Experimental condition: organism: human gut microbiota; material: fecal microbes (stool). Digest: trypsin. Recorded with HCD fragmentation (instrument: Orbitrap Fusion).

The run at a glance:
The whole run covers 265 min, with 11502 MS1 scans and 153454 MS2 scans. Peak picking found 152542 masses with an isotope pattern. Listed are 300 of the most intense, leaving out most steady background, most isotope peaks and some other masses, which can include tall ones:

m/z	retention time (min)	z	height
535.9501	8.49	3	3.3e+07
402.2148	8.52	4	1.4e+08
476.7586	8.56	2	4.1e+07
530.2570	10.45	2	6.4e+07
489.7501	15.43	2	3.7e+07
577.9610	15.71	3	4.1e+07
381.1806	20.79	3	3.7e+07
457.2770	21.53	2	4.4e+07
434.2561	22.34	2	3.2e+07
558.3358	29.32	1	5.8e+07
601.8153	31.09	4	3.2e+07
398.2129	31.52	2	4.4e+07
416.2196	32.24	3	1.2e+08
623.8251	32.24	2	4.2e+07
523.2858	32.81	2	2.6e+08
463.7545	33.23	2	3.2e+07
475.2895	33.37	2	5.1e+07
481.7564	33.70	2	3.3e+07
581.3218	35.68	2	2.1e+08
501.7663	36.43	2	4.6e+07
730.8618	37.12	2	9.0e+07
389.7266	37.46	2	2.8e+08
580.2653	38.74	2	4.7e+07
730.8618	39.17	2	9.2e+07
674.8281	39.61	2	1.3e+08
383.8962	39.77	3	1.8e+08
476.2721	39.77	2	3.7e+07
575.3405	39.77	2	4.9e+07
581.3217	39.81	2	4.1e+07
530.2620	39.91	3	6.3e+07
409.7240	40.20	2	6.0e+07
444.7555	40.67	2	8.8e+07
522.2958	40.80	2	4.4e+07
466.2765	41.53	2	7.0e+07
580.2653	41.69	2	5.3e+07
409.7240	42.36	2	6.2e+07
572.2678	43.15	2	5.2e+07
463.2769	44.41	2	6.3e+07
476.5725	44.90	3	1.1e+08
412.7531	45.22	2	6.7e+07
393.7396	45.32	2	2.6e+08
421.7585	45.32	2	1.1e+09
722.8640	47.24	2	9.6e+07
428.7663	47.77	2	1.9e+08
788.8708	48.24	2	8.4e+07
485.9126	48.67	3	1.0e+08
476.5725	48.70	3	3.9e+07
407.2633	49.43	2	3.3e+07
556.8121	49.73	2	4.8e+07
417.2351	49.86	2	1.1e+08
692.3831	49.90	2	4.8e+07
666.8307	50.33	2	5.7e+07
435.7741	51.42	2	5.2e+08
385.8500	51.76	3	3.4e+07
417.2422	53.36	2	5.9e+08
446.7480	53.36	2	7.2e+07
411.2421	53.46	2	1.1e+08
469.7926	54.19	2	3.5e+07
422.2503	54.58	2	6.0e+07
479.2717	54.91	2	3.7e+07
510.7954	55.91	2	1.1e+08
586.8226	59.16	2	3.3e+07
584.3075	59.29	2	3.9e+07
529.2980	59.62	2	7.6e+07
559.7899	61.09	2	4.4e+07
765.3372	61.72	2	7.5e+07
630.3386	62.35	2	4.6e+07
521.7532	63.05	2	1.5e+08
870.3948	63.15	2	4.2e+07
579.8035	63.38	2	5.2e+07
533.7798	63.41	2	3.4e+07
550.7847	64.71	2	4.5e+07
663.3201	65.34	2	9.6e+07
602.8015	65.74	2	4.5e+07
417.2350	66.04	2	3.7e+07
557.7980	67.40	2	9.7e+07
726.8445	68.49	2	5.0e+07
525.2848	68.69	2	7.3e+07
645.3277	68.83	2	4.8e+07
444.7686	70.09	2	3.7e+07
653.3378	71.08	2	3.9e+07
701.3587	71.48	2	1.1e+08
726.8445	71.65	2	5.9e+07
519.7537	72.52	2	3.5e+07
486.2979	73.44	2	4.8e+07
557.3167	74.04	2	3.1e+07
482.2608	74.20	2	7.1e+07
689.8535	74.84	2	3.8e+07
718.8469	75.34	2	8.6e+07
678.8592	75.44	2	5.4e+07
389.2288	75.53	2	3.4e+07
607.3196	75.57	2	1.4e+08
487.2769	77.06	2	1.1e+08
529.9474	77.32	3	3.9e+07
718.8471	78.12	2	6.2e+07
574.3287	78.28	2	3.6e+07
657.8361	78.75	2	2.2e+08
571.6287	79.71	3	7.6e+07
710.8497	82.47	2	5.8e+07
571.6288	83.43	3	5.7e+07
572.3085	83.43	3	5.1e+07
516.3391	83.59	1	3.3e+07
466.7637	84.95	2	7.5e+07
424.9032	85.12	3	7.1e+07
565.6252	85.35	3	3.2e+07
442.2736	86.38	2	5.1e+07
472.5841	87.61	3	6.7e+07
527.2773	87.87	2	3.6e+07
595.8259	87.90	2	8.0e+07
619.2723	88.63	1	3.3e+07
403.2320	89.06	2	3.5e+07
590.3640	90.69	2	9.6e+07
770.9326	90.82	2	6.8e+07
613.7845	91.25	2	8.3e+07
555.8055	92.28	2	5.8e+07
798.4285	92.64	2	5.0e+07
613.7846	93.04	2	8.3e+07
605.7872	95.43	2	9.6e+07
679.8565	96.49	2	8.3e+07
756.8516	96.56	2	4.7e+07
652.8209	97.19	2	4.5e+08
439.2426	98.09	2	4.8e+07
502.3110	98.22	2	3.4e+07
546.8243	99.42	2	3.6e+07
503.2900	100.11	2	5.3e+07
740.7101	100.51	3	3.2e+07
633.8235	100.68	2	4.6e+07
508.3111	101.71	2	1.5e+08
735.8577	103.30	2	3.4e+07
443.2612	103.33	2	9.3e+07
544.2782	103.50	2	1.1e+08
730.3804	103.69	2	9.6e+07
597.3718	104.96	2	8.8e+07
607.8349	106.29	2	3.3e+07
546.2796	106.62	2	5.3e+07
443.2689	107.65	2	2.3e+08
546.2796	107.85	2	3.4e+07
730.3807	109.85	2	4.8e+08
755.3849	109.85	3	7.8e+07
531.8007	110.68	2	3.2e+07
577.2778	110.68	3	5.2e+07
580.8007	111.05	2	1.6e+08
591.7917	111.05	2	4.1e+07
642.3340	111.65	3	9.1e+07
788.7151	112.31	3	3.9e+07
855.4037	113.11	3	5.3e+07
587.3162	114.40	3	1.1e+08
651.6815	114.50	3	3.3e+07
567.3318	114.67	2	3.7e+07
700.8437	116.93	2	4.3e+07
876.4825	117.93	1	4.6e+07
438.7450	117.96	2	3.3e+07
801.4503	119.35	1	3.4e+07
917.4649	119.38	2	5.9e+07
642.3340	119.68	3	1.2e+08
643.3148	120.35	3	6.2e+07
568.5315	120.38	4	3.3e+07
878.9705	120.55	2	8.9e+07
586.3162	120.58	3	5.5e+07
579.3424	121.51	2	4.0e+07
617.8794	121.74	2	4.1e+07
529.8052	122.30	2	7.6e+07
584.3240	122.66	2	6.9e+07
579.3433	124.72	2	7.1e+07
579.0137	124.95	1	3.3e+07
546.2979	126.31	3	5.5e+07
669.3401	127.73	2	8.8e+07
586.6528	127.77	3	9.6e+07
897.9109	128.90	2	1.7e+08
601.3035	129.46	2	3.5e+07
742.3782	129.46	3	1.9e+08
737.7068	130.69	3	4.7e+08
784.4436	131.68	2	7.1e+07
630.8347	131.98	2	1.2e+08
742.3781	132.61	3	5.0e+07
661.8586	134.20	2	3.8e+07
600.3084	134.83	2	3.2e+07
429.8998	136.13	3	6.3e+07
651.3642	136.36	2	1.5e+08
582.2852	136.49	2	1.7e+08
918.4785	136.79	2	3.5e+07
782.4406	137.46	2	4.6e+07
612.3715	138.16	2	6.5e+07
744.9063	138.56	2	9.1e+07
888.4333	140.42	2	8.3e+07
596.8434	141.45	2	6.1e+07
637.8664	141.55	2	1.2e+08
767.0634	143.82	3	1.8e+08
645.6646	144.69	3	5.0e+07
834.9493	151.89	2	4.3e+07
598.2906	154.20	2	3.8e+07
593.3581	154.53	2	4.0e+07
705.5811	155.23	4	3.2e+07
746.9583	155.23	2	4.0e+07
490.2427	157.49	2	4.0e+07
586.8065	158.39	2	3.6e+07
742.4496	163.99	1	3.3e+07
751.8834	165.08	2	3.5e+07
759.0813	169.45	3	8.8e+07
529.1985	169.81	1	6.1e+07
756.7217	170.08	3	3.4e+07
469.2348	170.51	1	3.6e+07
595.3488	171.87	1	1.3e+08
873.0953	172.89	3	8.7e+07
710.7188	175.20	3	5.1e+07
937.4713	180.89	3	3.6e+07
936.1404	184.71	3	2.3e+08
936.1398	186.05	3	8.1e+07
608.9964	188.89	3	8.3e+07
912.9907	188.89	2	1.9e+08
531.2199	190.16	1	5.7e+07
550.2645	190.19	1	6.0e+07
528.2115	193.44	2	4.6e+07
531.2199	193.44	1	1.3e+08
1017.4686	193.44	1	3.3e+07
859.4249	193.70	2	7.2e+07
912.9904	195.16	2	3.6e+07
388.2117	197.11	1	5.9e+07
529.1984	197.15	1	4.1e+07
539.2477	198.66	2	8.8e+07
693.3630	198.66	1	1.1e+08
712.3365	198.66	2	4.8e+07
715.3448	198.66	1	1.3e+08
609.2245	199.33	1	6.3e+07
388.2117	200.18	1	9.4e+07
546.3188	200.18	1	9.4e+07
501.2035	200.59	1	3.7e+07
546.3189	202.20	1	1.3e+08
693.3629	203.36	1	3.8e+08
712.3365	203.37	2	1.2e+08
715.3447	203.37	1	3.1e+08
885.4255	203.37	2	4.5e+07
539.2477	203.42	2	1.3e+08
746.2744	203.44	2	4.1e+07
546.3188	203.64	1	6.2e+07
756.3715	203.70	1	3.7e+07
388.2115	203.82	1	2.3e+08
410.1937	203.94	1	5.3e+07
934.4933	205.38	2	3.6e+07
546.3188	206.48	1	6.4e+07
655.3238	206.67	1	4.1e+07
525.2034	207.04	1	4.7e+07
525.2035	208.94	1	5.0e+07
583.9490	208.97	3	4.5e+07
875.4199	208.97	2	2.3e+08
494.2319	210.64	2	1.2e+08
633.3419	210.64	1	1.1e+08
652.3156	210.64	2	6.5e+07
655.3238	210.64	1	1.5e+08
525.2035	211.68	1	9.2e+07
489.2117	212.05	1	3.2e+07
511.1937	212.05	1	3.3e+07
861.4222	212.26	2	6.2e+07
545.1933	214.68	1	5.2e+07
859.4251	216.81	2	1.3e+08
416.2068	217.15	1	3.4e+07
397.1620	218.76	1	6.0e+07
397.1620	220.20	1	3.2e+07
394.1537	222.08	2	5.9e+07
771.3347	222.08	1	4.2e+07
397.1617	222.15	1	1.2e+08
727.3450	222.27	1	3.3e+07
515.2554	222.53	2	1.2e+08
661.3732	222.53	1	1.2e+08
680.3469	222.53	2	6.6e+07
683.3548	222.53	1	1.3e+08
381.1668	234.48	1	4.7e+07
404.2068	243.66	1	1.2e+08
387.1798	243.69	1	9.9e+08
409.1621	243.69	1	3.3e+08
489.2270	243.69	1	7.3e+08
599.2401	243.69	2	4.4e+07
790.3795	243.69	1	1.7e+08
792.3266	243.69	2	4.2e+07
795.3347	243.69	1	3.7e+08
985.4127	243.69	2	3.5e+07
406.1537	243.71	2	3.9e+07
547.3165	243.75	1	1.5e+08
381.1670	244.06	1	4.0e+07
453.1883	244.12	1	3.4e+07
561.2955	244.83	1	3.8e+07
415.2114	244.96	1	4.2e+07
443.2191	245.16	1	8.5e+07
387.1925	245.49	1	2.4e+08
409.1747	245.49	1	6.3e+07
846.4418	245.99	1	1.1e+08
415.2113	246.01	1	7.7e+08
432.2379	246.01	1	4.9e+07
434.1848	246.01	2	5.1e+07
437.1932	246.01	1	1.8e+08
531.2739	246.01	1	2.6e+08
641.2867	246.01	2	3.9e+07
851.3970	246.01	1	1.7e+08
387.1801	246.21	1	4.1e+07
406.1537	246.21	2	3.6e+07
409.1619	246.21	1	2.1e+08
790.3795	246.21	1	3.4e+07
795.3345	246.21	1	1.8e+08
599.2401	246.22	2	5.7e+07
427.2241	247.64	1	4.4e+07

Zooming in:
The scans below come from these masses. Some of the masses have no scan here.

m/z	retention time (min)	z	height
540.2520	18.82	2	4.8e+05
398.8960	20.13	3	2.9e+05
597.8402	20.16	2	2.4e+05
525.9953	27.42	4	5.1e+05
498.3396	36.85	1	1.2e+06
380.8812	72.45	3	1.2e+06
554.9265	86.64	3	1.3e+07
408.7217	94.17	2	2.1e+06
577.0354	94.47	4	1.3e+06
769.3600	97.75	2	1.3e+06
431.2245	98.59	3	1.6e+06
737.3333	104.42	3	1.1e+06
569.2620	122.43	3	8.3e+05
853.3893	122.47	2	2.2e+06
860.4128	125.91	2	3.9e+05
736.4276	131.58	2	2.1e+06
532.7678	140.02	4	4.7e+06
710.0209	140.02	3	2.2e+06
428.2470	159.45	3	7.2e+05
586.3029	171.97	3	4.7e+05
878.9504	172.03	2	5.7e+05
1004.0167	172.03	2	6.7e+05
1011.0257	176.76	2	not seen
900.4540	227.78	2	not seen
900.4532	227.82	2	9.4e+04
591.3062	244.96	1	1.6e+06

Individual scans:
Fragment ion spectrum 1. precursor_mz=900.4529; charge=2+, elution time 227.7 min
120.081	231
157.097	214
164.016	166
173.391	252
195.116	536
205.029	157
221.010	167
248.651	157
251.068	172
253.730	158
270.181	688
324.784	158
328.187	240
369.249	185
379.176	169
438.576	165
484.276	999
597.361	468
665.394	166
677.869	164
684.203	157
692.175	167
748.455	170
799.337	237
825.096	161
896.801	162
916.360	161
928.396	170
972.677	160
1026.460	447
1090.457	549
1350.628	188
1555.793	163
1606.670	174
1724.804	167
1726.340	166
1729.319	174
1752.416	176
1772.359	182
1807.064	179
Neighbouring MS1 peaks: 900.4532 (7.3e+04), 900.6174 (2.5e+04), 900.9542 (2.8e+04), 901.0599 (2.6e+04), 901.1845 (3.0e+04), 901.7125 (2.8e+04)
Best candidate: (+43.01)-LIVDLIYQSGFEGM(+15.99)R, probability 0.90
Matched peaks: {"379.176": "y3", "799.337": "y7", "1090.457": "y9", "157.097": "b1", "270.181": "b2", "369.249": "b3", "484.276": "b4", "597.361": "b5", "1026.460": "y9-CH4SO", "328.187": "int IVD", "120.081": "imm. F"}

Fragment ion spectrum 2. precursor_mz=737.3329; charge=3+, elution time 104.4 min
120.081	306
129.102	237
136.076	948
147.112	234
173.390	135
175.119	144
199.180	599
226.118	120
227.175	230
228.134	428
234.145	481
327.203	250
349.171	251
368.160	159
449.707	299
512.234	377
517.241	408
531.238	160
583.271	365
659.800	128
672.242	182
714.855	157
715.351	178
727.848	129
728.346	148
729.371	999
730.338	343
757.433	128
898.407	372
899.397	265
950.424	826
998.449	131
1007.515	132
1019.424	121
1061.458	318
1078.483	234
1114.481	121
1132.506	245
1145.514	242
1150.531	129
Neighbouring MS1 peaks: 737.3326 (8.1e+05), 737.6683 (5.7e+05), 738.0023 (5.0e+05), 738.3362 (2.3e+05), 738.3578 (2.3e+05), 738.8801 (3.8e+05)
Best candidate: no reliable match

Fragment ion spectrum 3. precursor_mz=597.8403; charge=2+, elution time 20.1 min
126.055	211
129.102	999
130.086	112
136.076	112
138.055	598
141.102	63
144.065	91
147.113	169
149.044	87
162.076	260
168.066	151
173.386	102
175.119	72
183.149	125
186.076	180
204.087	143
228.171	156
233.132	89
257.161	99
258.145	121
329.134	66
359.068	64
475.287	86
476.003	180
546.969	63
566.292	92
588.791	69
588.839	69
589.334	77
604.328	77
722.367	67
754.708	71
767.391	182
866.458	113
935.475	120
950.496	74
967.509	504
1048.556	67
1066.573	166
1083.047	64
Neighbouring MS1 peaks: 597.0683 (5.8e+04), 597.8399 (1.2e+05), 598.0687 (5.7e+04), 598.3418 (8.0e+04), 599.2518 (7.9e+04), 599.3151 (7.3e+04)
Best candidate: KVTVYETVQK, probability 0.99
Matched peaks: {"147.113": "y1", "475.287": "y4", "604.328": "y5", "767.391": "y6", "866.458": "y7", "967.509": "y8", "1066.573": "y9", "228.171": "b2", "1048.556": "b9", "129.102": "y1-H2O", "130.086": "y1-NH3", "257.161": "y2-H2O", "258.145": "y2-NH3", "588.839": "p-H2O²⁺", "136.076": "imm. Y"}

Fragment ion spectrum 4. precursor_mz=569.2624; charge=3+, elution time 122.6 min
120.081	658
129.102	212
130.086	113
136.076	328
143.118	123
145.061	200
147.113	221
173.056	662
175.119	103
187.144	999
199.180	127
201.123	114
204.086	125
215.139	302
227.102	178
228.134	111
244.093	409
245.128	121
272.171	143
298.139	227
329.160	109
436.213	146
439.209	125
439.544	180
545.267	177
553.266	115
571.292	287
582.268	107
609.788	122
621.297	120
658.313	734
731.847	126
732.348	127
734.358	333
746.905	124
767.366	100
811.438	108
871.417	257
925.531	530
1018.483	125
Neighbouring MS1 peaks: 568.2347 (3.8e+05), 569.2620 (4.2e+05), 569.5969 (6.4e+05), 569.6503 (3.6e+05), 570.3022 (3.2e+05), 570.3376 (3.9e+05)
Best candidate: (+43.01)-EAFPEAFHYANNPR, probability 0.90
Matched peaks: {"175.119": "y1", "272.171": "y2", "571.292": "y5", "734.358": "y6", "871.417": "y7", "436.213": "y7²⁺", "1018.483": "y8", "545.267": "y9²⁺", "609.788": "y10²⁺", "658.313": "y11²⁺", "439.209": "y11³⁺", "731.847": "y12²⁺", "767.366": "y13²⁺", "173.056": "b1", "244.093": "b2", "145.061": "a1", "227.102": "int PE", "245.128": "int FP", "298.139": "int PEA", "582.268": "int PEAFH", "120.081": "imm. F", "136.076": "imm. Y", "439.544": "y11³⁺ M+1", "732.348": "y12²⁺ M+1"}

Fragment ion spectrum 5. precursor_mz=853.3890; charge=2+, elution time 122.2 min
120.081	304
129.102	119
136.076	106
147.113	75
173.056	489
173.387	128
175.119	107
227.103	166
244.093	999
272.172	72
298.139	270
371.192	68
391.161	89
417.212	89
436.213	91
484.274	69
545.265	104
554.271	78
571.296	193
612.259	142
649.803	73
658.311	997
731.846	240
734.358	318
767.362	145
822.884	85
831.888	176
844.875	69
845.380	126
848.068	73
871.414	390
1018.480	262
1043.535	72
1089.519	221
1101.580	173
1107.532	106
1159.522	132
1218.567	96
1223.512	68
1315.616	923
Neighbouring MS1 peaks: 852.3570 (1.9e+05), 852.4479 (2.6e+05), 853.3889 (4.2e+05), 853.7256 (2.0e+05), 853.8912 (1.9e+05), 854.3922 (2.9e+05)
The same neutral mass as scan 4, at another charge and at about the same time. Recurring here: scan 4's y6, y7, y7²⁺, y8, y9²⁺, y11²⁺, y12²⁺ and y13²⁺.
Best candidate: (+43.01)-EAFPEAFHYANNPR, probability 0.90
Matched peaks: {"175.119": "y1", "272.172": "y2", "571.296": "y5", "734.358": "y6", "871.414": "y7", "436.213": "y7²⁺", "1018.480": "y8", "1089.519": "y9", "545.265": "y9²⁺", "1218.567": "y10", "1315.616": "y11", "658.311": "y11²⁺", "731.846": "y12²⁺", "767.362": "y13²⁺", "173.056": "b1", "244.093": "b2", "391.161": "b3", "554.271": "y5-NH3", "649.803": "y11-NH3²⁺", "844.875": "p-NH3²⁺", "227.103": "int PE", "298.139": "int PEA", "120.081": "imm. F", "136.076": "imm. Y", "845.380": "p-NH3²⁺ M+1"}

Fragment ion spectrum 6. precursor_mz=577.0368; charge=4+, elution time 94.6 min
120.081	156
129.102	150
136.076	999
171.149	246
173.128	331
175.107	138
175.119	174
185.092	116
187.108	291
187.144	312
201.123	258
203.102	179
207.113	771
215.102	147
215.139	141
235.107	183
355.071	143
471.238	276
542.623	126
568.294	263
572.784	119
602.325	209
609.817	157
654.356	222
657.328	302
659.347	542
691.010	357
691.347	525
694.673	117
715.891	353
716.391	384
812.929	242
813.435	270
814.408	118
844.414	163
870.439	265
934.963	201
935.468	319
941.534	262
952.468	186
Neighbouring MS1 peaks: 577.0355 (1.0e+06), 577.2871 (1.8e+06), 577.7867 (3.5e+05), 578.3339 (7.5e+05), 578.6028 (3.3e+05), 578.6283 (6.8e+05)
Best candidate: AYTTEDGHIVTFRPDLN(+0.98)AQR, probability 0.55 / AYTTEDGHIVTFRPDLNAQ(+0.98)R, probability 0.35
Matched peaks under the best match: {"175.119": "y1", "602.325": "y5", "814.408": "y7", "609.817": "y10²⁺", "659.347": "y11²⁺", "715.891": "y12²⁺", "812.929": "y14²⁺", "870.439": "y15²⁺", "934.963": "y16²⁺", "657.328": "y17³⁺", "691.010": "y18³⁺", "235.107": "b2", "207.113": "a2", "572.784": "p-NH3⁴⁺", "173.128": "int VT-CO", "175.107": "int TT-CO", "185.092": "int TT-H2O", "201.123": "int VT", "203.102": "int TT", "120.081": "imm. F", "136.076": "imm. Y", "691.347": "y18³⁺ M+1", "716.391": "y12²⁺ M+1", "813.435": "y14²⁺ M+1", "935.468": "y16²⁺ M+1"}

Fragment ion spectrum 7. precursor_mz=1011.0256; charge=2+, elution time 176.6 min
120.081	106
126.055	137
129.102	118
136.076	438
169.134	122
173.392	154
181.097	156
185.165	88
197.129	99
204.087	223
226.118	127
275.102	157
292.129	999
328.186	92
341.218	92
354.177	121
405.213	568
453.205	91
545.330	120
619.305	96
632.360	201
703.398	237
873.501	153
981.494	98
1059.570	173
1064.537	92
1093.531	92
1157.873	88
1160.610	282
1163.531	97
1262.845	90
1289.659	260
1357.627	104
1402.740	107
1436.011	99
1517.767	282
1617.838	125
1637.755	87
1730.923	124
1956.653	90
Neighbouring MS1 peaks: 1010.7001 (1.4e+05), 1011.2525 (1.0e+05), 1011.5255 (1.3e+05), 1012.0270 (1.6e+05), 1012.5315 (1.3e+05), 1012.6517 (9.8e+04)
Best candidate: YQLVDLESGE(+14.02)GLASGLVEK, probability 0.40 / YQLVDLE(+14.02)SGEGLASGLVEK, probability 0.15 / another sequence or form, probability 0.45
Matched peaks under the best match: {"545.330": "y5", "632.360": "y6", "703.398": "y7", "873.501": "y9", "1160.610": "y12", "1289.659": "y13", "1402.740": "y14", "1517.767": "y15", "292.129": "b2", "405.213": "b3", "619.305": "b5", "129.102": "y1-H2O", "275.102": "b2-NH3", "328.186": "int LVD", "341.218": "int QLV", "136.076": "imm. Y"}

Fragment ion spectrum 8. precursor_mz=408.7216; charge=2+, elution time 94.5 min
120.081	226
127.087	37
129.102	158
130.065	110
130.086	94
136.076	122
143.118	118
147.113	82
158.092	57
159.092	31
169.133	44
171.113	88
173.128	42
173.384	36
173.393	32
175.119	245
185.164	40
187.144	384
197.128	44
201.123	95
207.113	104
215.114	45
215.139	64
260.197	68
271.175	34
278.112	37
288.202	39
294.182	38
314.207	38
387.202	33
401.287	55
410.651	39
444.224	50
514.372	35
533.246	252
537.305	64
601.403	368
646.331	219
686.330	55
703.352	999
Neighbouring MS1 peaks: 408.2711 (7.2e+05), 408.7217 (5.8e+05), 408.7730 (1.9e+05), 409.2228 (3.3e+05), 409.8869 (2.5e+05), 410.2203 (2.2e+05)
Best candidate: no reliable match

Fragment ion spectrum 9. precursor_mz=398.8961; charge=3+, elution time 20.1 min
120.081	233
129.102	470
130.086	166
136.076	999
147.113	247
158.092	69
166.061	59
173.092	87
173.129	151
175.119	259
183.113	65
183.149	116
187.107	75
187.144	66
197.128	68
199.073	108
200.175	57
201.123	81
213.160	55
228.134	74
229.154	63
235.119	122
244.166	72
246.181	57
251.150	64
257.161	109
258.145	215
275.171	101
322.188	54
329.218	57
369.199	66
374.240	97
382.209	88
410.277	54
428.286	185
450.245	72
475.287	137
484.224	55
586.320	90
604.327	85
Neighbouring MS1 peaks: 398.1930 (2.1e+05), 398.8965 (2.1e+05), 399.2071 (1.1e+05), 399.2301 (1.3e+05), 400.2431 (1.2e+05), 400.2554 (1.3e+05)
Same neutral mass as scan 3, in a different charge state and at about the same time. Shared peaks include that scan's y1, y4 and y5.
Best candidate: KVTVYETVQK, probability 0.99
Matched peaks: {"147.113": "y1", "275.171": "y2", "374.240": "y3", "475.287": "y4", "604.327": "y5", "329.218": "b3", "428.286": "b4", "129.102": "y1-H2O", "130.086": "y1-NH3", "257.161": "y2-H2O", "258.145": "y2-NH3", "586.320": "y5-H2O", "410.277": "b4-H2O", "200.175": "a2", "173.129": "int VT-CO", "183.113": "int VT-H2O", "201.123": "int VT", "228.134": "int VQ", "136.076": "imm. Y"}

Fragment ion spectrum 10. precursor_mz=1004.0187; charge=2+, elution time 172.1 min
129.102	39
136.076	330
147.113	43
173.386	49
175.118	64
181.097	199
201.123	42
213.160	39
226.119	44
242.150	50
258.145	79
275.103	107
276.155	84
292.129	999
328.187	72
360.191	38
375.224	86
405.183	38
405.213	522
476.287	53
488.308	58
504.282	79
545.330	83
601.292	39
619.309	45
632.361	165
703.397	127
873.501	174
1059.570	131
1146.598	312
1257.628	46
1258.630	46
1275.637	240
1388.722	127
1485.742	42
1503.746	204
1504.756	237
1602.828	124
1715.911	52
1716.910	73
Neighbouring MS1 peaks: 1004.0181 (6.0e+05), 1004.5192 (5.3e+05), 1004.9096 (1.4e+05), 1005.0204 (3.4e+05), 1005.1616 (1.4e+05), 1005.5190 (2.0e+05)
Best candidate: YQLVDLESGEGLASGLVEK, probability 0.99
Matched peaks: {"147.113": "y1", "276.155": "y2", "375.224": "y3", "488.308": "y4", "545.330": "y5", "632.361": "y6", "703.397": "y7", "873.501": "y9", "1059.570": "y11", "1146.598": "y12", "1275.637": "y13", "1388.722": "y14", "1503.746": "y15", "1602.828": "y16", "1715.911": "y17", "292.129": "b2", "405.213": "b3", "504.282": "b4", "619.309": "b5", "129.102": "y1-H2O", "258.145": "y2-H2O", "1257.628": "y13-H2O", "1485.742": "y15-H2O", "275.103": "b2-NH3", "601.292": "b5-H2O", "476.287": "a4", "213.160": "int LV", "242.150": "int QL", "328.187": "int LVD", "136.076": "imm. Y", "1258.630": "y13-H2O M+1", "1504.756": "y15 M+1", "1716.910": "y17 M+1"}

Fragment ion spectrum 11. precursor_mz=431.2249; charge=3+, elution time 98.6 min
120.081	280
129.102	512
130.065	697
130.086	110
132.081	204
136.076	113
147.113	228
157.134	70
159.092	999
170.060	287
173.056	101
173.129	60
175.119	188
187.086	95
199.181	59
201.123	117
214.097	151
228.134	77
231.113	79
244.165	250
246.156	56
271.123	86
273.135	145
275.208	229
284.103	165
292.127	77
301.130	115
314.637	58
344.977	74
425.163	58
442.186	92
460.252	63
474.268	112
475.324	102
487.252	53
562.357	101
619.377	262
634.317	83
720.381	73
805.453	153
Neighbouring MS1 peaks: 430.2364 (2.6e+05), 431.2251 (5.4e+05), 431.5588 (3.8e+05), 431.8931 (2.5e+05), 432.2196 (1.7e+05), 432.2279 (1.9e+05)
Best candidate: WNWWGSTVKK, probability 0.99
Matched peaks: {"147.113": "y1", "275.208": "y2", "475.324": "y4", "562.357": "y5", "619.377": "y6", "805.453": "y7", "301.130": "b2", "129.102": "y1-H2O", "130.086": "y1-NH3", "284.103": "b2-NH3", "273.135": "a2", "159.092": "imm. W"}

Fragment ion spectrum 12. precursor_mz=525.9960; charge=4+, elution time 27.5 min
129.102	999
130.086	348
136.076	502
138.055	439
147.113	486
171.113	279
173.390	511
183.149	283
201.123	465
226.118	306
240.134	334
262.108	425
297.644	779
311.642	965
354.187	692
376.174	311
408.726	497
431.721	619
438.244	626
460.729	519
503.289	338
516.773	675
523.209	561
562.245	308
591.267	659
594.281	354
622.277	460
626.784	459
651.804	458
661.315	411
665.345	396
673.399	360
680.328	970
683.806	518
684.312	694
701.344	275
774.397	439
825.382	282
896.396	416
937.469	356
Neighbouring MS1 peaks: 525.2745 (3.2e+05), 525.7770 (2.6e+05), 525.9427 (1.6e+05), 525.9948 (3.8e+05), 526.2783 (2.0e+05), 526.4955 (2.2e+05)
Best candidate: THHM(+15.99)VINAEGVGHSYSM(+15.99)AK, probability 0.99
Matched peaks: {"147.113": "y1", "896.396": "y8", "591.267": "y11²⁺", "626.784": "y12²⁺", "683.806": "y13²⁺", "376.174": "b3", "523.209": "b4", "262.108": "b4²⁺", "622.277": "b5", "311.642": "b5²⁺", "460.729": "b8²⁺", "825.382": "b15²⁺", "129.102": "y1-H2O", "130.086": "y1-NH3", "201.123": "y2-NH3", "651.804": "y13-CH4SO²⁺", "594.281": "b11-H2O²⁺", "136.076": "imm. Y", "684.312": "y13²⁺ M+1"}

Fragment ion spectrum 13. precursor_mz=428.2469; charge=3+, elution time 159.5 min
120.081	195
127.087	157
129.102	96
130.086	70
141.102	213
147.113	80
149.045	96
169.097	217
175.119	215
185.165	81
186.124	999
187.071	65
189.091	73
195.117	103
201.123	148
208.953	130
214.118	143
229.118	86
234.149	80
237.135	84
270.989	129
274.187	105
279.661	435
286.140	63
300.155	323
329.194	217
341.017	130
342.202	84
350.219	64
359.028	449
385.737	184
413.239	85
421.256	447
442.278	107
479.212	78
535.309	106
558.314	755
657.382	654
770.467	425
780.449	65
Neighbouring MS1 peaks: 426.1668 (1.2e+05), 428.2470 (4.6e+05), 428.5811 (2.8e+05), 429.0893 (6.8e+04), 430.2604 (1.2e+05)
Best candidate: NVADILVHFVR, probability 0.99
Matched peaks: {"175.119": "y1", "274.187": "y2", "421.256": "y3", "558.314": "y4", "279.661": "y4²⁺", "657.382": "y5", "329.194": "y5²⁺", "770.467": "y6", "385.737": "y6²⁺", "442.278": "y7²⁺", "535.309": "y9²⁺", "214.118": "b2", "186.124": "a2", "187.071": "int AD", "201.123": "int DI-CO", "229.118": "int DI", "237.135": "int VH", "286.140": "int VAD", "300.155": "int ADI", "342.202": "int DIL", "350.219": "int LVH", "413.239": "int ADIL", "120.081": "imm. F"}

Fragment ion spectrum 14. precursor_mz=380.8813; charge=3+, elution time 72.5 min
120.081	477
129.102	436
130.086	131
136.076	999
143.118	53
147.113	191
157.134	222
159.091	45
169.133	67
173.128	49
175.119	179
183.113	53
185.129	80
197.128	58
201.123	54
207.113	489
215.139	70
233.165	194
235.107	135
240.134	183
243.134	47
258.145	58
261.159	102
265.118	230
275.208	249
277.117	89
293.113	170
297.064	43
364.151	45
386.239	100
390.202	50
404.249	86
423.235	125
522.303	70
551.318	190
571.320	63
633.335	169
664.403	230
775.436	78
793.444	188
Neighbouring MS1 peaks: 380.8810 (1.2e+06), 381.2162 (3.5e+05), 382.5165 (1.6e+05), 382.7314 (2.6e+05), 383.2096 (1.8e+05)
Best candidate: LAYELFEKK, probability 0.99
Matched peaks: {"147.113": "y1", "275.208": "y2", "404.249": "y3", "551.318": "y4", "664.403": "y5", "793.444": "y6", "185.129": "b2", "129.102": "y1-H2O", "130.086": "y1-NH3", "386.239": "y3-H2O", "775.436": "y6-H2O", "157.134": "a2", "207.113": "int AY-CO", "215.139": "int EL-CO", "233.165": "int LF-CO", "235.107": "int AY", "240.134": "int EK-H2O", "243.134": "int EL", "258.145": "int EK", "261.159": "int LF", "265.118": "int YE-CO", "277.117": "int FE", "293.113": "int YE", "364.151": "int AYE", "390.202": "int ELF", "120.081": "imm. F", "136.076": "imm. Y"}

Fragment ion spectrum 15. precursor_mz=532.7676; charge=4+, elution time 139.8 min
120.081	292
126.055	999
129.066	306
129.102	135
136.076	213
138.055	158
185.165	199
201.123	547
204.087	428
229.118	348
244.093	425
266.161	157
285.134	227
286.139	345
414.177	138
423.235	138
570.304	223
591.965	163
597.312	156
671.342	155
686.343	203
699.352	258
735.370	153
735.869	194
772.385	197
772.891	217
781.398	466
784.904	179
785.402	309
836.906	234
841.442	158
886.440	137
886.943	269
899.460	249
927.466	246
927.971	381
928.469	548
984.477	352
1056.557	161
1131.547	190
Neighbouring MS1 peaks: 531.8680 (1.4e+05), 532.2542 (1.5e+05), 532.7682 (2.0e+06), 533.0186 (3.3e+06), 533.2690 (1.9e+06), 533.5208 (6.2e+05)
Best candidate: unidentified

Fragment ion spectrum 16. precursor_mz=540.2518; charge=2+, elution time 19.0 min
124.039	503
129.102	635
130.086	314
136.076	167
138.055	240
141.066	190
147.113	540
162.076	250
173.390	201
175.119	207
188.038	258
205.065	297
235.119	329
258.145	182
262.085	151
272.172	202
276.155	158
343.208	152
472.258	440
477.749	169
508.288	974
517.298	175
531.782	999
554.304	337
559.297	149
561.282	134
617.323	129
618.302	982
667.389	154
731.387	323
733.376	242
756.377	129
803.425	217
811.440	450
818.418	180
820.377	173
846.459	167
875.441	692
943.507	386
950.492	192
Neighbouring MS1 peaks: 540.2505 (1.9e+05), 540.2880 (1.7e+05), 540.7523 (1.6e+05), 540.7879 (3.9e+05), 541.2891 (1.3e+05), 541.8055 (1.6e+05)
Best candidate: GM(+15.99)GSLGAM(+15.99)APR, probability 0.99
Matched peaks: {"175.119": "y1", "272.172": "y2", "343.208": "y3", "561.282": "y5", "618.302": "y6", "731.387": "y7", "818.418": "y8", "875.441": "y9", "205.065": "b2", "262.085": "b3", "554.304": "y6-CH4SO", "667.389": "y7-CH4SO", "811.440": "y9-CH4SO", "141.066": "b2-CH4SO", "258.145": "int GSL"}
Likely interfering peptide: HPLTDAGIEK, 2+, precursor 540.79. Ions: y1 147.113, b2 235.119, y2 276.155, y5 517.298, y7 733.376, y8 846.459, y9 943.507

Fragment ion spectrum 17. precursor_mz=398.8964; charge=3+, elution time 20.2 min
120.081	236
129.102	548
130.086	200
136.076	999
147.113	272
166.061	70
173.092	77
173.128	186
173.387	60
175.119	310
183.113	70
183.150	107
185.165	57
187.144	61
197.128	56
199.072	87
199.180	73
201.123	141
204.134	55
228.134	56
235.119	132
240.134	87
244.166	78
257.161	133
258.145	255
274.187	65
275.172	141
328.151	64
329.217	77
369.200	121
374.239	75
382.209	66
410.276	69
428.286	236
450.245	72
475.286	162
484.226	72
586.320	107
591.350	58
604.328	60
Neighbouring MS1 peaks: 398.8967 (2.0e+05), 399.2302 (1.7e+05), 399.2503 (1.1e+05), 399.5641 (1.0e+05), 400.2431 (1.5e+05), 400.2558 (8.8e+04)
The same precursor as scan 9 and at about the same time. The peaks in common include that scan's b3, b4, y1, y2, y3, y4 and y5.
Best candidate: KVTVYETVQK, probability 0.99
Matched peaks: {"147.113": "y1", "275.172": "y2", "374.239": "y3", "475.286": "y4", "604.328": "y5", "329.217": "b3", "428.286": "b4", "591.350": "b5", "129.102": "y1-H2O", "130.086": "y1-NH3", "257.161": "y2-H2O", "258.145": "y2-NH3", "586.320": "y5-H2O", "410.276": "b4-H2O", "173.128": "int VT-CO", "183.113": "int VT-H2O", "201.123": "int VT", "228.134": "int VQ", "136.076": "imm. Y"}

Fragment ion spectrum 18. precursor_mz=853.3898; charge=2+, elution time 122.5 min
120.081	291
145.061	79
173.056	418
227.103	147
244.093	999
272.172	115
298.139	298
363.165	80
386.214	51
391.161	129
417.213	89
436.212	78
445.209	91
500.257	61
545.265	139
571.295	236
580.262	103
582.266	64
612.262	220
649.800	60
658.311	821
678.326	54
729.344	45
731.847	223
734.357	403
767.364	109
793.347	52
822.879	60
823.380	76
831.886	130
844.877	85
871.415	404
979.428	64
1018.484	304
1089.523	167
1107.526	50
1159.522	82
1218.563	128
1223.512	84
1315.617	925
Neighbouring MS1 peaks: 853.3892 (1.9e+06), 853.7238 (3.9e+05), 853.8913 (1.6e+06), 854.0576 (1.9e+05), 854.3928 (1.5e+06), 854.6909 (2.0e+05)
Same neutral mass as scan 4, at another charge and at about the same time. The peaks in common include scan 4's y6, y7, y7²⁺, y8, y9²⁺, y11²⁺, y12²⁺ and y13²⁺.
Best candidate: (+43.01)-EAFPEAFHYANNPR, probability 0.90
Matched peaks: {"272.172": "y2", "386.214": "y3", "500.257": "y4", "571.295": "y5", "734.357": "y6", "871.415": "y7", "436.212": "y7²⁺", "1018.484": "y8", "1089.523": "y9", "545.265": "y9²⁺", "1218.563": "y10", "1315.617": "y11", "658.311": "y11²⁺", "731.847": "y12²⁺", "767.364": "y13²⁺", "173.056": "b1", "244.093": "b2", "391.161": "b3", "649.800": "y11-NH3²⁺", "145.061": "a1", "363.165": "a3", "844.877": "p-NH3²⁺", "227.103": "int PE", "298.139": "int PEA", "445.209": "int AFPE", "582.266": "int PEAFH", "120.081": "imm. F"}

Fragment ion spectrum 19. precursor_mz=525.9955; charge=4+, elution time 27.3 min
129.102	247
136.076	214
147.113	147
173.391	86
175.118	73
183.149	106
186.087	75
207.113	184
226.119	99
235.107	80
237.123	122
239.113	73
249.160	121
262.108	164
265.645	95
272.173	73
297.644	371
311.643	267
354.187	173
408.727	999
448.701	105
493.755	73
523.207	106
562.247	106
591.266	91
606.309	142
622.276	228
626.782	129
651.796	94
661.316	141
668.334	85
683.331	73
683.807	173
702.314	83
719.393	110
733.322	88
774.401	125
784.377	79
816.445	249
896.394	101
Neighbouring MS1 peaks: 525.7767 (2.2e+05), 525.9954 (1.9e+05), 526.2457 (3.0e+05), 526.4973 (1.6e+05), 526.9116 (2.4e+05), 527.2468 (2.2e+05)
Same precursor as scan 12 and at about the same time. Shared peaks include that scan's b4²⁺, b5, b5²⁺, y1, y8, y11²⁺, y12²⁺ and y13²⁺.
Best candidate: THHM(+15.99)VINAEGVGHSYSM(+15.99)AK, probability 0.99
Matched peaks: {"147.113": "y1", "702.314": "y6", "896.394": "y8", "448.701": "y8²⁺", "591.266": "y11²⁺", "626.782": "y12²⁺", "683.807": "y13²⁺", "239.113": "b2", "523.207": "b4", "262.108": "b4²⁺", "622.276": "b5", "311.643": "b5²⁺", "129.102": "y1-H2O", "136.076": "imm. Y"}

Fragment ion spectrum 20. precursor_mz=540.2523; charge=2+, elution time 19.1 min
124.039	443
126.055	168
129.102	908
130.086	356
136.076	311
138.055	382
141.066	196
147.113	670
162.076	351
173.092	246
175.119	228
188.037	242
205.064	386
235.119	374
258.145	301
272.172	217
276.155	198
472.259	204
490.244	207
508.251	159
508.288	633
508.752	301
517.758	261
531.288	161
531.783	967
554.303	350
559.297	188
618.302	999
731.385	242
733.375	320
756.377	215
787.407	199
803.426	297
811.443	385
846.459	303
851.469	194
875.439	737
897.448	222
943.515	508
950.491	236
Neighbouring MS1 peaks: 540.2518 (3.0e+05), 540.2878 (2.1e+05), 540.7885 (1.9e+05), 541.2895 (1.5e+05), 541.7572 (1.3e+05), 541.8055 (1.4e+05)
Same precursor as scan 16 and at about the same time. Shared peaks include scan 16's b2, y1, y2, y6, y7 and y9.
Best candidate: GM(+15.99)GSLGAM(+15.99)APR, probability 0.99
Matched peaks: {"175.119": "y1", "272.172": "y2", "490.244": "y4", "618.302": "y6", "731.385": "y7", "875.439": "y9", "205.064": "b2", "554.303": "y6-CH4SO", "811.443": "y9-CH4SO", "141.066": "b2-CH4SO", "508.251": "p-CH4SO²⁺", "258.145": "int GSL"}

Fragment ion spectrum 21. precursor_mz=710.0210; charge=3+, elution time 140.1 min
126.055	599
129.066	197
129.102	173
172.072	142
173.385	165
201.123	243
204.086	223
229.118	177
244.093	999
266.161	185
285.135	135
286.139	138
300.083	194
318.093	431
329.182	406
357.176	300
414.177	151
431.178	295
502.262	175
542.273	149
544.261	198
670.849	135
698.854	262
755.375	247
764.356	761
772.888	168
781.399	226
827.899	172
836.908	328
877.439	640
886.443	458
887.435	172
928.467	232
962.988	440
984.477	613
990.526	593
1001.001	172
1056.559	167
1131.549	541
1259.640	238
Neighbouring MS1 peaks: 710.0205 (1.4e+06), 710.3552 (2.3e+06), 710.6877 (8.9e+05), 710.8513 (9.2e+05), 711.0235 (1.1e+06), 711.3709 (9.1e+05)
Best candidate: AGDLVEFHKFPN(+203.08)FTFR, probability 0.70 / AGDLVEFHKFPNFT(+203.08)FR, probability 0.15 / another sequence or form, probability 0.15
Matched peaks under the best match: {"984.477": "y6", "1131.549": "y7", "1259.640": "y8", "698.854": "y9²⁺", "836.908": "y11²⁺", "886.443": "y12²⁺", "129.066": "b2", "244.093": "b3", "357.176": "b4", "827.899": "y11-H2O²⁺", "877.439": "y12-H2O²⁺", "329.182": "a4", "201.123": "int DL-CO", "229.118": "int DL", "266.161": "int HK", "285.135": "int FH", "286.139": "int GDL", "414.177": "int EFH", "542.273": "int EFHK"}

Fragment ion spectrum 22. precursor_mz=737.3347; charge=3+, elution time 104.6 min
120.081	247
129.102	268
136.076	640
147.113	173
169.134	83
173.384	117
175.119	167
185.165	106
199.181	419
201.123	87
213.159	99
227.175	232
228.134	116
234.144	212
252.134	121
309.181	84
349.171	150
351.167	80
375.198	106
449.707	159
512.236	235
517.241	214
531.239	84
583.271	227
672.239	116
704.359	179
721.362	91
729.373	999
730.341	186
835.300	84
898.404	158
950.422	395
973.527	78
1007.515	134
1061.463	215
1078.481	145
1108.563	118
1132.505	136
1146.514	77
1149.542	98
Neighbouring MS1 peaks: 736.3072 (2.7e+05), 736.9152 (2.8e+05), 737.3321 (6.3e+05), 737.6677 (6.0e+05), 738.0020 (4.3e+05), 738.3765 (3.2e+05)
Best candidate: unknown

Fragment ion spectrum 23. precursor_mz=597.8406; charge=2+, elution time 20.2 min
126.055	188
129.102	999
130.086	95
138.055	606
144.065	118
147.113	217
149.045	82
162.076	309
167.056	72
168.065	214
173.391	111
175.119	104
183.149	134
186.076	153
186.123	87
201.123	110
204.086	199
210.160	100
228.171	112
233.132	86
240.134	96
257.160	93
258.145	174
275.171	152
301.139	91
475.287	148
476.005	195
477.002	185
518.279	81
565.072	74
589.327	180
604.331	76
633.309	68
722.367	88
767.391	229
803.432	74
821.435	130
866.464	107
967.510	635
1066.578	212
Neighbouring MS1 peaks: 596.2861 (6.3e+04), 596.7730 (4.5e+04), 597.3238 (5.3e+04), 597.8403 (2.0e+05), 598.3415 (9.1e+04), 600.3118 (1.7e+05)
Same neutral mass as scan 9, in a different charge state and at about the same time. The peaks in common include that scan's y1, y2, y4 and y5.
Best candidate: KVTVYETVQK, probability 0.99
Matched peaks: {"147.113": "y1", "275.171": "y2", "475.287": "y4", "604.331": "y5", "767.391": "y6", "866.464": "y7", "967.510": "y8", "1066.578": "y9", "228.171": "b2", "821.435": "b7", "129.102": "y1-H2O", "130.086": "y1-NH3", "257.160": "y2-H2O", "258.145": "y2-NH3", "210.160": "b2-H2O", "803.432": "b7-H2O", "589.327": "p-NH3²⁺"}

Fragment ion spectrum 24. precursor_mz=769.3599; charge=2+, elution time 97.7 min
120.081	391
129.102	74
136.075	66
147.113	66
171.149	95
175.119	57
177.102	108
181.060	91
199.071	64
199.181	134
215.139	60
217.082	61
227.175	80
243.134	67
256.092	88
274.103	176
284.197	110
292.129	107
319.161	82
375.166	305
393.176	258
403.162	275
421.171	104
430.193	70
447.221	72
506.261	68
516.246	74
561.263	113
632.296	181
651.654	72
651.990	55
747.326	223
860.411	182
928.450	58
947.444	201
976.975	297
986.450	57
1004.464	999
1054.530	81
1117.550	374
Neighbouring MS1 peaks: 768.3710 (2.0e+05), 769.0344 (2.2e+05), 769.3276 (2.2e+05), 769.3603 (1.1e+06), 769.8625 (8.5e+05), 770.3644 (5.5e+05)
Best candidate: ESGFLGSLDANQGDK, probability 0.99
Matched peaks: {"147.113": "y1", "319.161": "y3", "447.221": "y4", "561.263": "y5", "632.296": "y6", "747.326": "y7", "860.411": "y8", "947.444": "y9", "1004.464": "y10", "1117.550": "y11", "217.082": "b2", "274.103": "b3", "421.171": "b4", "129.102": "y1-H2O", "430.193": "y4-NH3", "986.450": "y10-H2O", "199.071": "b2-H2O", "256.092": "b3-H2O", "403.162": "b4-H2O", "516.246": "b5-H2O", "393.176": "a4", "292.129": "int SGF", "120.081": "imm. F"}

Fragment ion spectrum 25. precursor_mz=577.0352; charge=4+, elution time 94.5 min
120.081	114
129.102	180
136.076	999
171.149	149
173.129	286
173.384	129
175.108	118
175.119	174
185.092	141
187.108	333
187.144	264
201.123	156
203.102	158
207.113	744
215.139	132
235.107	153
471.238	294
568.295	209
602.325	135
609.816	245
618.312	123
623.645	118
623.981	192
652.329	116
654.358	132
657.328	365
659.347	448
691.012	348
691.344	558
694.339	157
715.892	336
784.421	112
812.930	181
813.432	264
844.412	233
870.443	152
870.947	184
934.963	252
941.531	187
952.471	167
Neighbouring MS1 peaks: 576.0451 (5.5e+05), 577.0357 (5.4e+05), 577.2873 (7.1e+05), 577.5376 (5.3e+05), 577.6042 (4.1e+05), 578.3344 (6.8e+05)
Best candidate: AYTTEDGHIVTFRPDLN(+0.98)AQR, probability 0.55 / AYTTEDGHIVTFRPDLNAQ(+0.98)R, probability 0.35
Matched peaks under the best match: {"175.119": "y1", "602.325": "y5", "609.816": "y10²⁺", "659.347": "y11²⁺", "715.892": "y12²⁺", "784.421": "y13²⁺", "812.930": "y14²⁺", "870.443": "y15²⁺", "934.963": "y16²⁺", "623.645": "y16³⁺", "657.328": "y17³⁺", "691.012": "y18³⁺", "235.107": "b2", "207.113": "a2", "173.129": "int VT-CO", "175.108": "int TT-CO", "185.092": "int TT-H2O", "201.123": "int VT", "203.102": "int TT", "120.081": "imm. F", "136.076": "imm. Y", "623.981": "y16³⁺ M+1", "691.344": "y18³⁺ M+1", "813.432": "y14²⁺ M+1", "870.947": "y15²⁺ M+1"}

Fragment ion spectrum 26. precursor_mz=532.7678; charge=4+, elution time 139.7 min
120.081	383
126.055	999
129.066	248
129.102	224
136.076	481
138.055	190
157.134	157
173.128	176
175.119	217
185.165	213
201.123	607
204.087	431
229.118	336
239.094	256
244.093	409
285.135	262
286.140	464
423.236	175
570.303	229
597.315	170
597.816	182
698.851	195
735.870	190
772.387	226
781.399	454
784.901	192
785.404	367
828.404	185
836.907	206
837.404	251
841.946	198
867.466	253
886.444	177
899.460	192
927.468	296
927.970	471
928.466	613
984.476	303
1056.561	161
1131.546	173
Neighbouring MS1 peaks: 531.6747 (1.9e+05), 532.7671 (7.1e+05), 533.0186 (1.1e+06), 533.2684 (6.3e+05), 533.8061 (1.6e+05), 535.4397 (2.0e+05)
Best candidate: AGDLVEFHKFPN(+203.08)FTFR, probability 0.30 / another sequence or form, probability 0.70
Matched peaks: {"175.119": "y1", "423.236": "y3", "570.303": "y4", "984.476": "y6", "1131.546": "y7", "698.851": "y9²⁺", "772.387": "y10²⁺", "836.907": "y11²⁺", "886.444": "y12²⁺", "129.066": "b2", "244.093": "b3", "828.404": "y11-NH3²⁺", "286.140": "int GDL", "120.081": "imm. F", "837.404": "y11²⁺ M+1"}

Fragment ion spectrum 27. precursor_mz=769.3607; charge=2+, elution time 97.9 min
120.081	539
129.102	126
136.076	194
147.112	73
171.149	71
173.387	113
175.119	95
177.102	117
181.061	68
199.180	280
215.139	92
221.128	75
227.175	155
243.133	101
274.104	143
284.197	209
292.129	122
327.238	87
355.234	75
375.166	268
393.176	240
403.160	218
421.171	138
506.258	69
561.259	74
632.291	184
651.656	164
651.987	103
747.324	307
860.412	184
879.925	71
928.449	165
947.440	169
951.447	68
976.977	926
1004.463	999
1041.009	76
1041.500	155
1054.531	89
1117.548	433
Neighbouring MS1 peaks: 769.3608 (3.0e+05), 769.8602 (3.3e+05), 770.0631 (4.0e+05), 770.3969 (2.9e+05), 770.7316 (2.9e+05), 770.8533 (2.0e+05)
The same precursor as scan 24 and at about the same time. Recurring here: that scan's y1, y5, y6, y7, y8, y9, y10 and y11.
Best candidate: ESGFLGSLDANQGDK, probability 0.99
Matched peaks: {"147.112": "y1", "561.259": "y5", "632.291": "y6", "747.324": "y7", "860.412": "y8", "947.440": "y9", "1004.463": "y10", "1117.548": "y11", "274.104": "b3", "421.171": "b4", "129.102": "y1-H2O", "403.160": "b4-H2O", "393.176": "a4", "292.129": "int SGF", "120.081": "imm. F"}

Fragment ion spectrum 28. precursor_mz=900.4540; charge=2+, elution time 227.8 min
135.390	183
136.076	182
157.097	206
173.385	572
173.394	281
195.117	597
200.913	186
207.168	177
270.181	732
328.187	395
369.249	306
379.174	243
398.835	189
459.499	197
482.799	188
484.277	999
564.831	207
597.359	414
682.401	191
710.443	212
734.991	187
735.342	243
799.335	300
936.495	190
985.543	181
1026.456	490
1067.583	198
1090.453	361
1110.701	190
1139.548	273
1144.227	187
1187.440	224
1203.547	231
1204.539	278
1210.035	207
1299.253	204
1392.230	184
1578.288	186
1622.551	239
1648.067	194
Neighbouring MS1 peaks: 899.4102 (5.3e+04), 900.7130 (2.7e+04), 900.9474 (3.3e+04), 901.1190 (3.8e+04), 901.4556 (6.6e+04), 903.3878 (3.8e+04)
Same precursor as scan 1 and at about the same time. Shared peaks include scan 1's b1, b2, b3, b4, b5, y3, y7 and y9.
Best candidate: (+43.01)-LIVDLIYQSGFEGM(+15.99)R, probability 0.90
Matched peaks: {"379.174": "y3", "799.335": "y7", "1090.453": "y9", "1203.547": "y10", "157.097": "b1", "270.181": "b2", "369.249": "b3", "484.277": "b4", "597.359": "b5", "710.443": "b6", "735.342": "y7-CH4SO", "1026.456": "y9-CH4SO", "1139.548": "y10-CH4SO", "328.187": "int IVD", "136.076": "imm. Y"}

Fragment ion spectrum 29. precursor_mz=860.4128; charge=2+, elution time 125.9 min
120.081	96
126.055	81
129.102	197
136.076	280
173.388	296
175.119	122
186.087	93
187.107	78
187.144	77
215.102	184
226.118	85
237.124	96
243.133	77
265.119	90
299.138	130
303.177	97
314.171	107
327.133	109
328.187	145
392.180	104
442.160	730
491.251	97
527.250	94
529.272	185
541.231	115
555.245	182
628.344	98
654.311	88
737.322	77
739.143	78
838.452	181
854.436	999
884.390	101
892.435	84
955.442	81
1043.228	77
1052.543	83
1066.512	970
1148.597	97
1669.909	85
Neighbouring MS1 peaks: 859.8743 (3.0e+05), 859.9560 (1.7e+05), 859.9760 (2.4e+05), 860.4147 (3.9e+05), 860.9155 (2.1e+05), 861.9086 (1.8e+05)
Best candidate: YYDLVPDPEVPEQR, probability 0.99
Matched peaks: {"175.119": "y1", "303.177": "y2", "529.272": "y4", "628.344": "y5", "854.436": "y7", "1066.512": "y9", "327.133": "b2", "442.160": "b3", "555.245": "b4", "654.311": "b5", "299.138": "a2", "527.250": "a4", "328.187": "int DLV", "392.180": "int YDL", "491.251": "int YDLV", "136.076": "imm. Y"}

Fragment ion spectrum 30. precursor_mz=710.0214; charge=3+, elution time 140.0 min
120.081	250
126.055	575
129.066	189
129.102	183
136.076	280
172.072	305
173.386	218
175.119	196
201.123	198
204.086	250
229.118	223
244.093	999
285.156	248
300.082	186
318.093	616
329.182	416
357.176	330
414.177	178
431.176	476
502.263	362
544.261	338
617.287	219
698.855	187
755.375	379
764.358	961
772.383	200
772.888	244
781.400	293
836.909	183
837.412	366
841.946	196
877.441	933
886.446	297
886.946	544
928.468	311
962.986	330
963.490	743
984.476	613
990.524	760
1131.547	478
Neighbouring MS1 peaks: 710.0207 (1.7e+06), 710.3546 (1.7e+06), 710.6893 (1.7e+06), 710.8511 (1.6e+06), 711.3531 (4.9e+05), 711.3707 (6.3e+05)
Best candidate: AGDLVEFHKFPN(+203.08)FTFR, probability 0.70 / AGDLVEFHKFPNFT(+203.08)FR, probability 0.15 / another sequence or form, probability 0.15
Matched peaks under the best match: {"175.119": "y1", "984.476": "y6", "1131.547": "y7", "698.855": "y9²⁺", "772.383": "y10²⁺", "836.909": "y11²⁺", "886.446": "y12²⁺", "129.066": "b2", "244.093": "b3", "357.176": "b4", "877.441": "y12-H2O²⁺", "329.182": "a4", "414.177": "int EFH", "120.081": "imm. F", "772.888": "y10²⁺ M+1", "837.412": "y11²⁺ M+1", "886.946": "y12²⁺ M+1"}

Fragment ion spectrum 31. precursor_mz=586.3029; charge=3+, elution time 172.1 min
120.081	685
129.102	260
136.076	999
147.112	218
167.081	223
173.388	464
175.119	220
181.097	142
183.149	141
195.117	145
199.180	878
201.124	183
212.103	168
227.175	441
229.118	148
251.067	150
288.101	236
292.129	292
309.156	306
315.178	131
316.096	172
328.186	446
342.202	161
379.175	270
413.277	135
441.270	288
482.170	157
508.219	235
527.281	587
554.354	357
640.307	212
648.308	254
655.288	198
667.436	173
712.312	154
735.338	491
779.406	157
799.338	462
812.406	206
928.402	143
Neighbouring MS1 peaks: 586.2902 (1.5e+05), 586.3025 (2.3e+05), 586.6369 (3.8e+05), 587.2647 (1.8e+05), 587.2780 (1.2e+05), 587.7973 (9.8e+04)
Compared with scan 1, the neutral mass is about 43.00 Da lighter. The peaks in common include scan 1's y3 and y7. Moved by the same mass: that scan's b2 to 227.175, b4 to 441.270, b5 to 554.354.
Best candidate: LIVDLIYQSGFEGM(+15.99)R, probability 0.99
Matched peaks: {"175.119": "y1", "379.175": "y3", "508.219": "y4", "655.288": "y5", "712.312": "y6", "799.338": "y7", "227.175": "b2", "441.270": "b4", "554.354": "b5", "667.436": "b6", "315.178": "y3-CH4SO", "648.308": "y6-CH4SO", "735.338": "y7-CH4SO", "199.180": "a2", "413.277": "a4", "201.124": "int DL-CO", "229.118": "int DL", "292.129": "int YQ", "328.186": "int IVD", "342.202": "int DLI", "120.081": "imm. F", "136.076": "imm. Y"}

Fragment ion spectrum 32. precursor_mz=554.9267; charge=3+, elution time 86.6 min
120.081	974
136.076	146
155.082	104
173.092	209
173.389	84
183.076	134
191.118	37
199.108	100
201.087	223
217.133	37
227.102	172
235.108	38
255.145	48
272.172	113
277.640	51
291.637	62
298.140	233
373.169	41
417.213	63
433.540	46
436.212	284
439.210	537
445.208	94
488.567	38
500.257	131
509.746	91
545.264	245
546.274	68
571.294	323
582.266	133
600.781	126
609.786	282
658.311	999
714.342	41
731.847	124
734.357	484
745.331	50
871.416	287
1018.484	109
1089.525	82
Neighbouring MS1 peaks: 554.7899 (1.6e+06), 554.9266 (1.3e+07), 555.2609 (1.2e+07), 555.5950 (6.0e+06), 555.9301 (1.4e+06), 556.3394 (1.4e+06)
Relative to scan 5, the neutral mass is about 43.01 Da lighter. The peaks in common include that scan's y6, y7, y7²⁺, y8, y9, y9²⁺, y11²⁺ and y12²⁺. Shifted by that mass: scan 5's b2 to 201.087.
Best candidate: EAFPEAFHYANNPR, probability 0.99
Matched peaks: {"272.172": "y2", "500.257": "y4", "571.294": "y5", "734.357": "y6", "871.416": "y7", "436.212": "y7²⁺", "1018.484": "y8", "509.746": "y8²⁺", "1089.525": "y9", "545.264": "y9²⁺", "609.786": "y10²⁺", "658.311": "y11²⁺", "439.210": "y11³⁺", "731.847": "y12²⁺", "201.087": "b2", "445.208": "b4", "582.266": "b10²⁺", "255.145": "y2-NH3", "277.640": "y5-NH3²⁺", "600.781": "y10-H2O²⁺", "183.076": "b2-H2O", "173.092": "a2", "417.213": "a4", "199.108": "int PE-CO", "227.102": "int PE", "235.108": "int YA", "298.140": "int PEA", "745.331": "int PEAFHY", "120.081": "imm. F", "136.076": "imm. Y"}

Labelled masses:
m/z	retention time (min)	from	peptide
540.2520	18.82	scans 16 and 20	GM(+15.99)GSLGAM(+15.99)APR
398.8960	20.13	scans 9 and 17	KVTVYETVQK
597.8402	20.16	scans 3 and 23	KVTVYETVQK
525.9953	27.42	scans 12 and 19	THHM(+15.99)VINAEGVGHSYSM(+15.99)AK
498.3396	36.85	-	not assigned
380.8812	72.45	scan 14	LAYELFEKK
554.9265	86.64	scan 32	EAFPEAFHYANNPR
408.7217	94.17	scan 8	not assigned
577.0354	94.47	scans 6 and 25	AYTTEDGHIVTFRPDLN(+0.98)AQR (site uncertain)
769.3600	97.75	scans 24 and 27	ESGFLGSLDANQGDK
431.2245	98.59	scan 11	WNWWGSTVKK
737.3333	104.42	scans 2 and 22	not assigned
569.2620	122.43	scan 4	(+43.01)-EAFPEAFHYANNPR
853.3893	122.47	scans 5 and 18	(+43.01)-EAFPEAFHYANNPR
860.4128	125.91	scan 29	YYDLVPDPEVPEQR
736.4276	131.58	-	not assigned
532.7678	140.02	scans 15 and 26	AGDLVEFHKFPN(+203.08)FTFR (only a guess)
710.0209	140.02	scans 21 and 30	AGDLVEFHKFPN(+203.08)FTFR (site uncertain)
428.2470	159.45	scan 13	NVADILVHFVR
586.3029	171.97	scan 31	LIVDLIYQSGFEGM(+15.99)R
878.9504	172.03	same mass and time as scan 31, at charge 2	LIVDLIYQSGFEGM(+15.99)R
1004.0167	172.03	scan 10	YQLVDLESGEGLASGLVEK
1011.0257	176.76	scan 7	YQLVDLESGE(+14.02)GLASGLVEK (only a guess)
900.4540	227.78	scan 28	(+43.01)-LIVDLIYQSGFEGM(+15.99)R
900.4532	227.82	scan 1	(+43.01)-LIVDLIYQSGFEGM(+15.99)R
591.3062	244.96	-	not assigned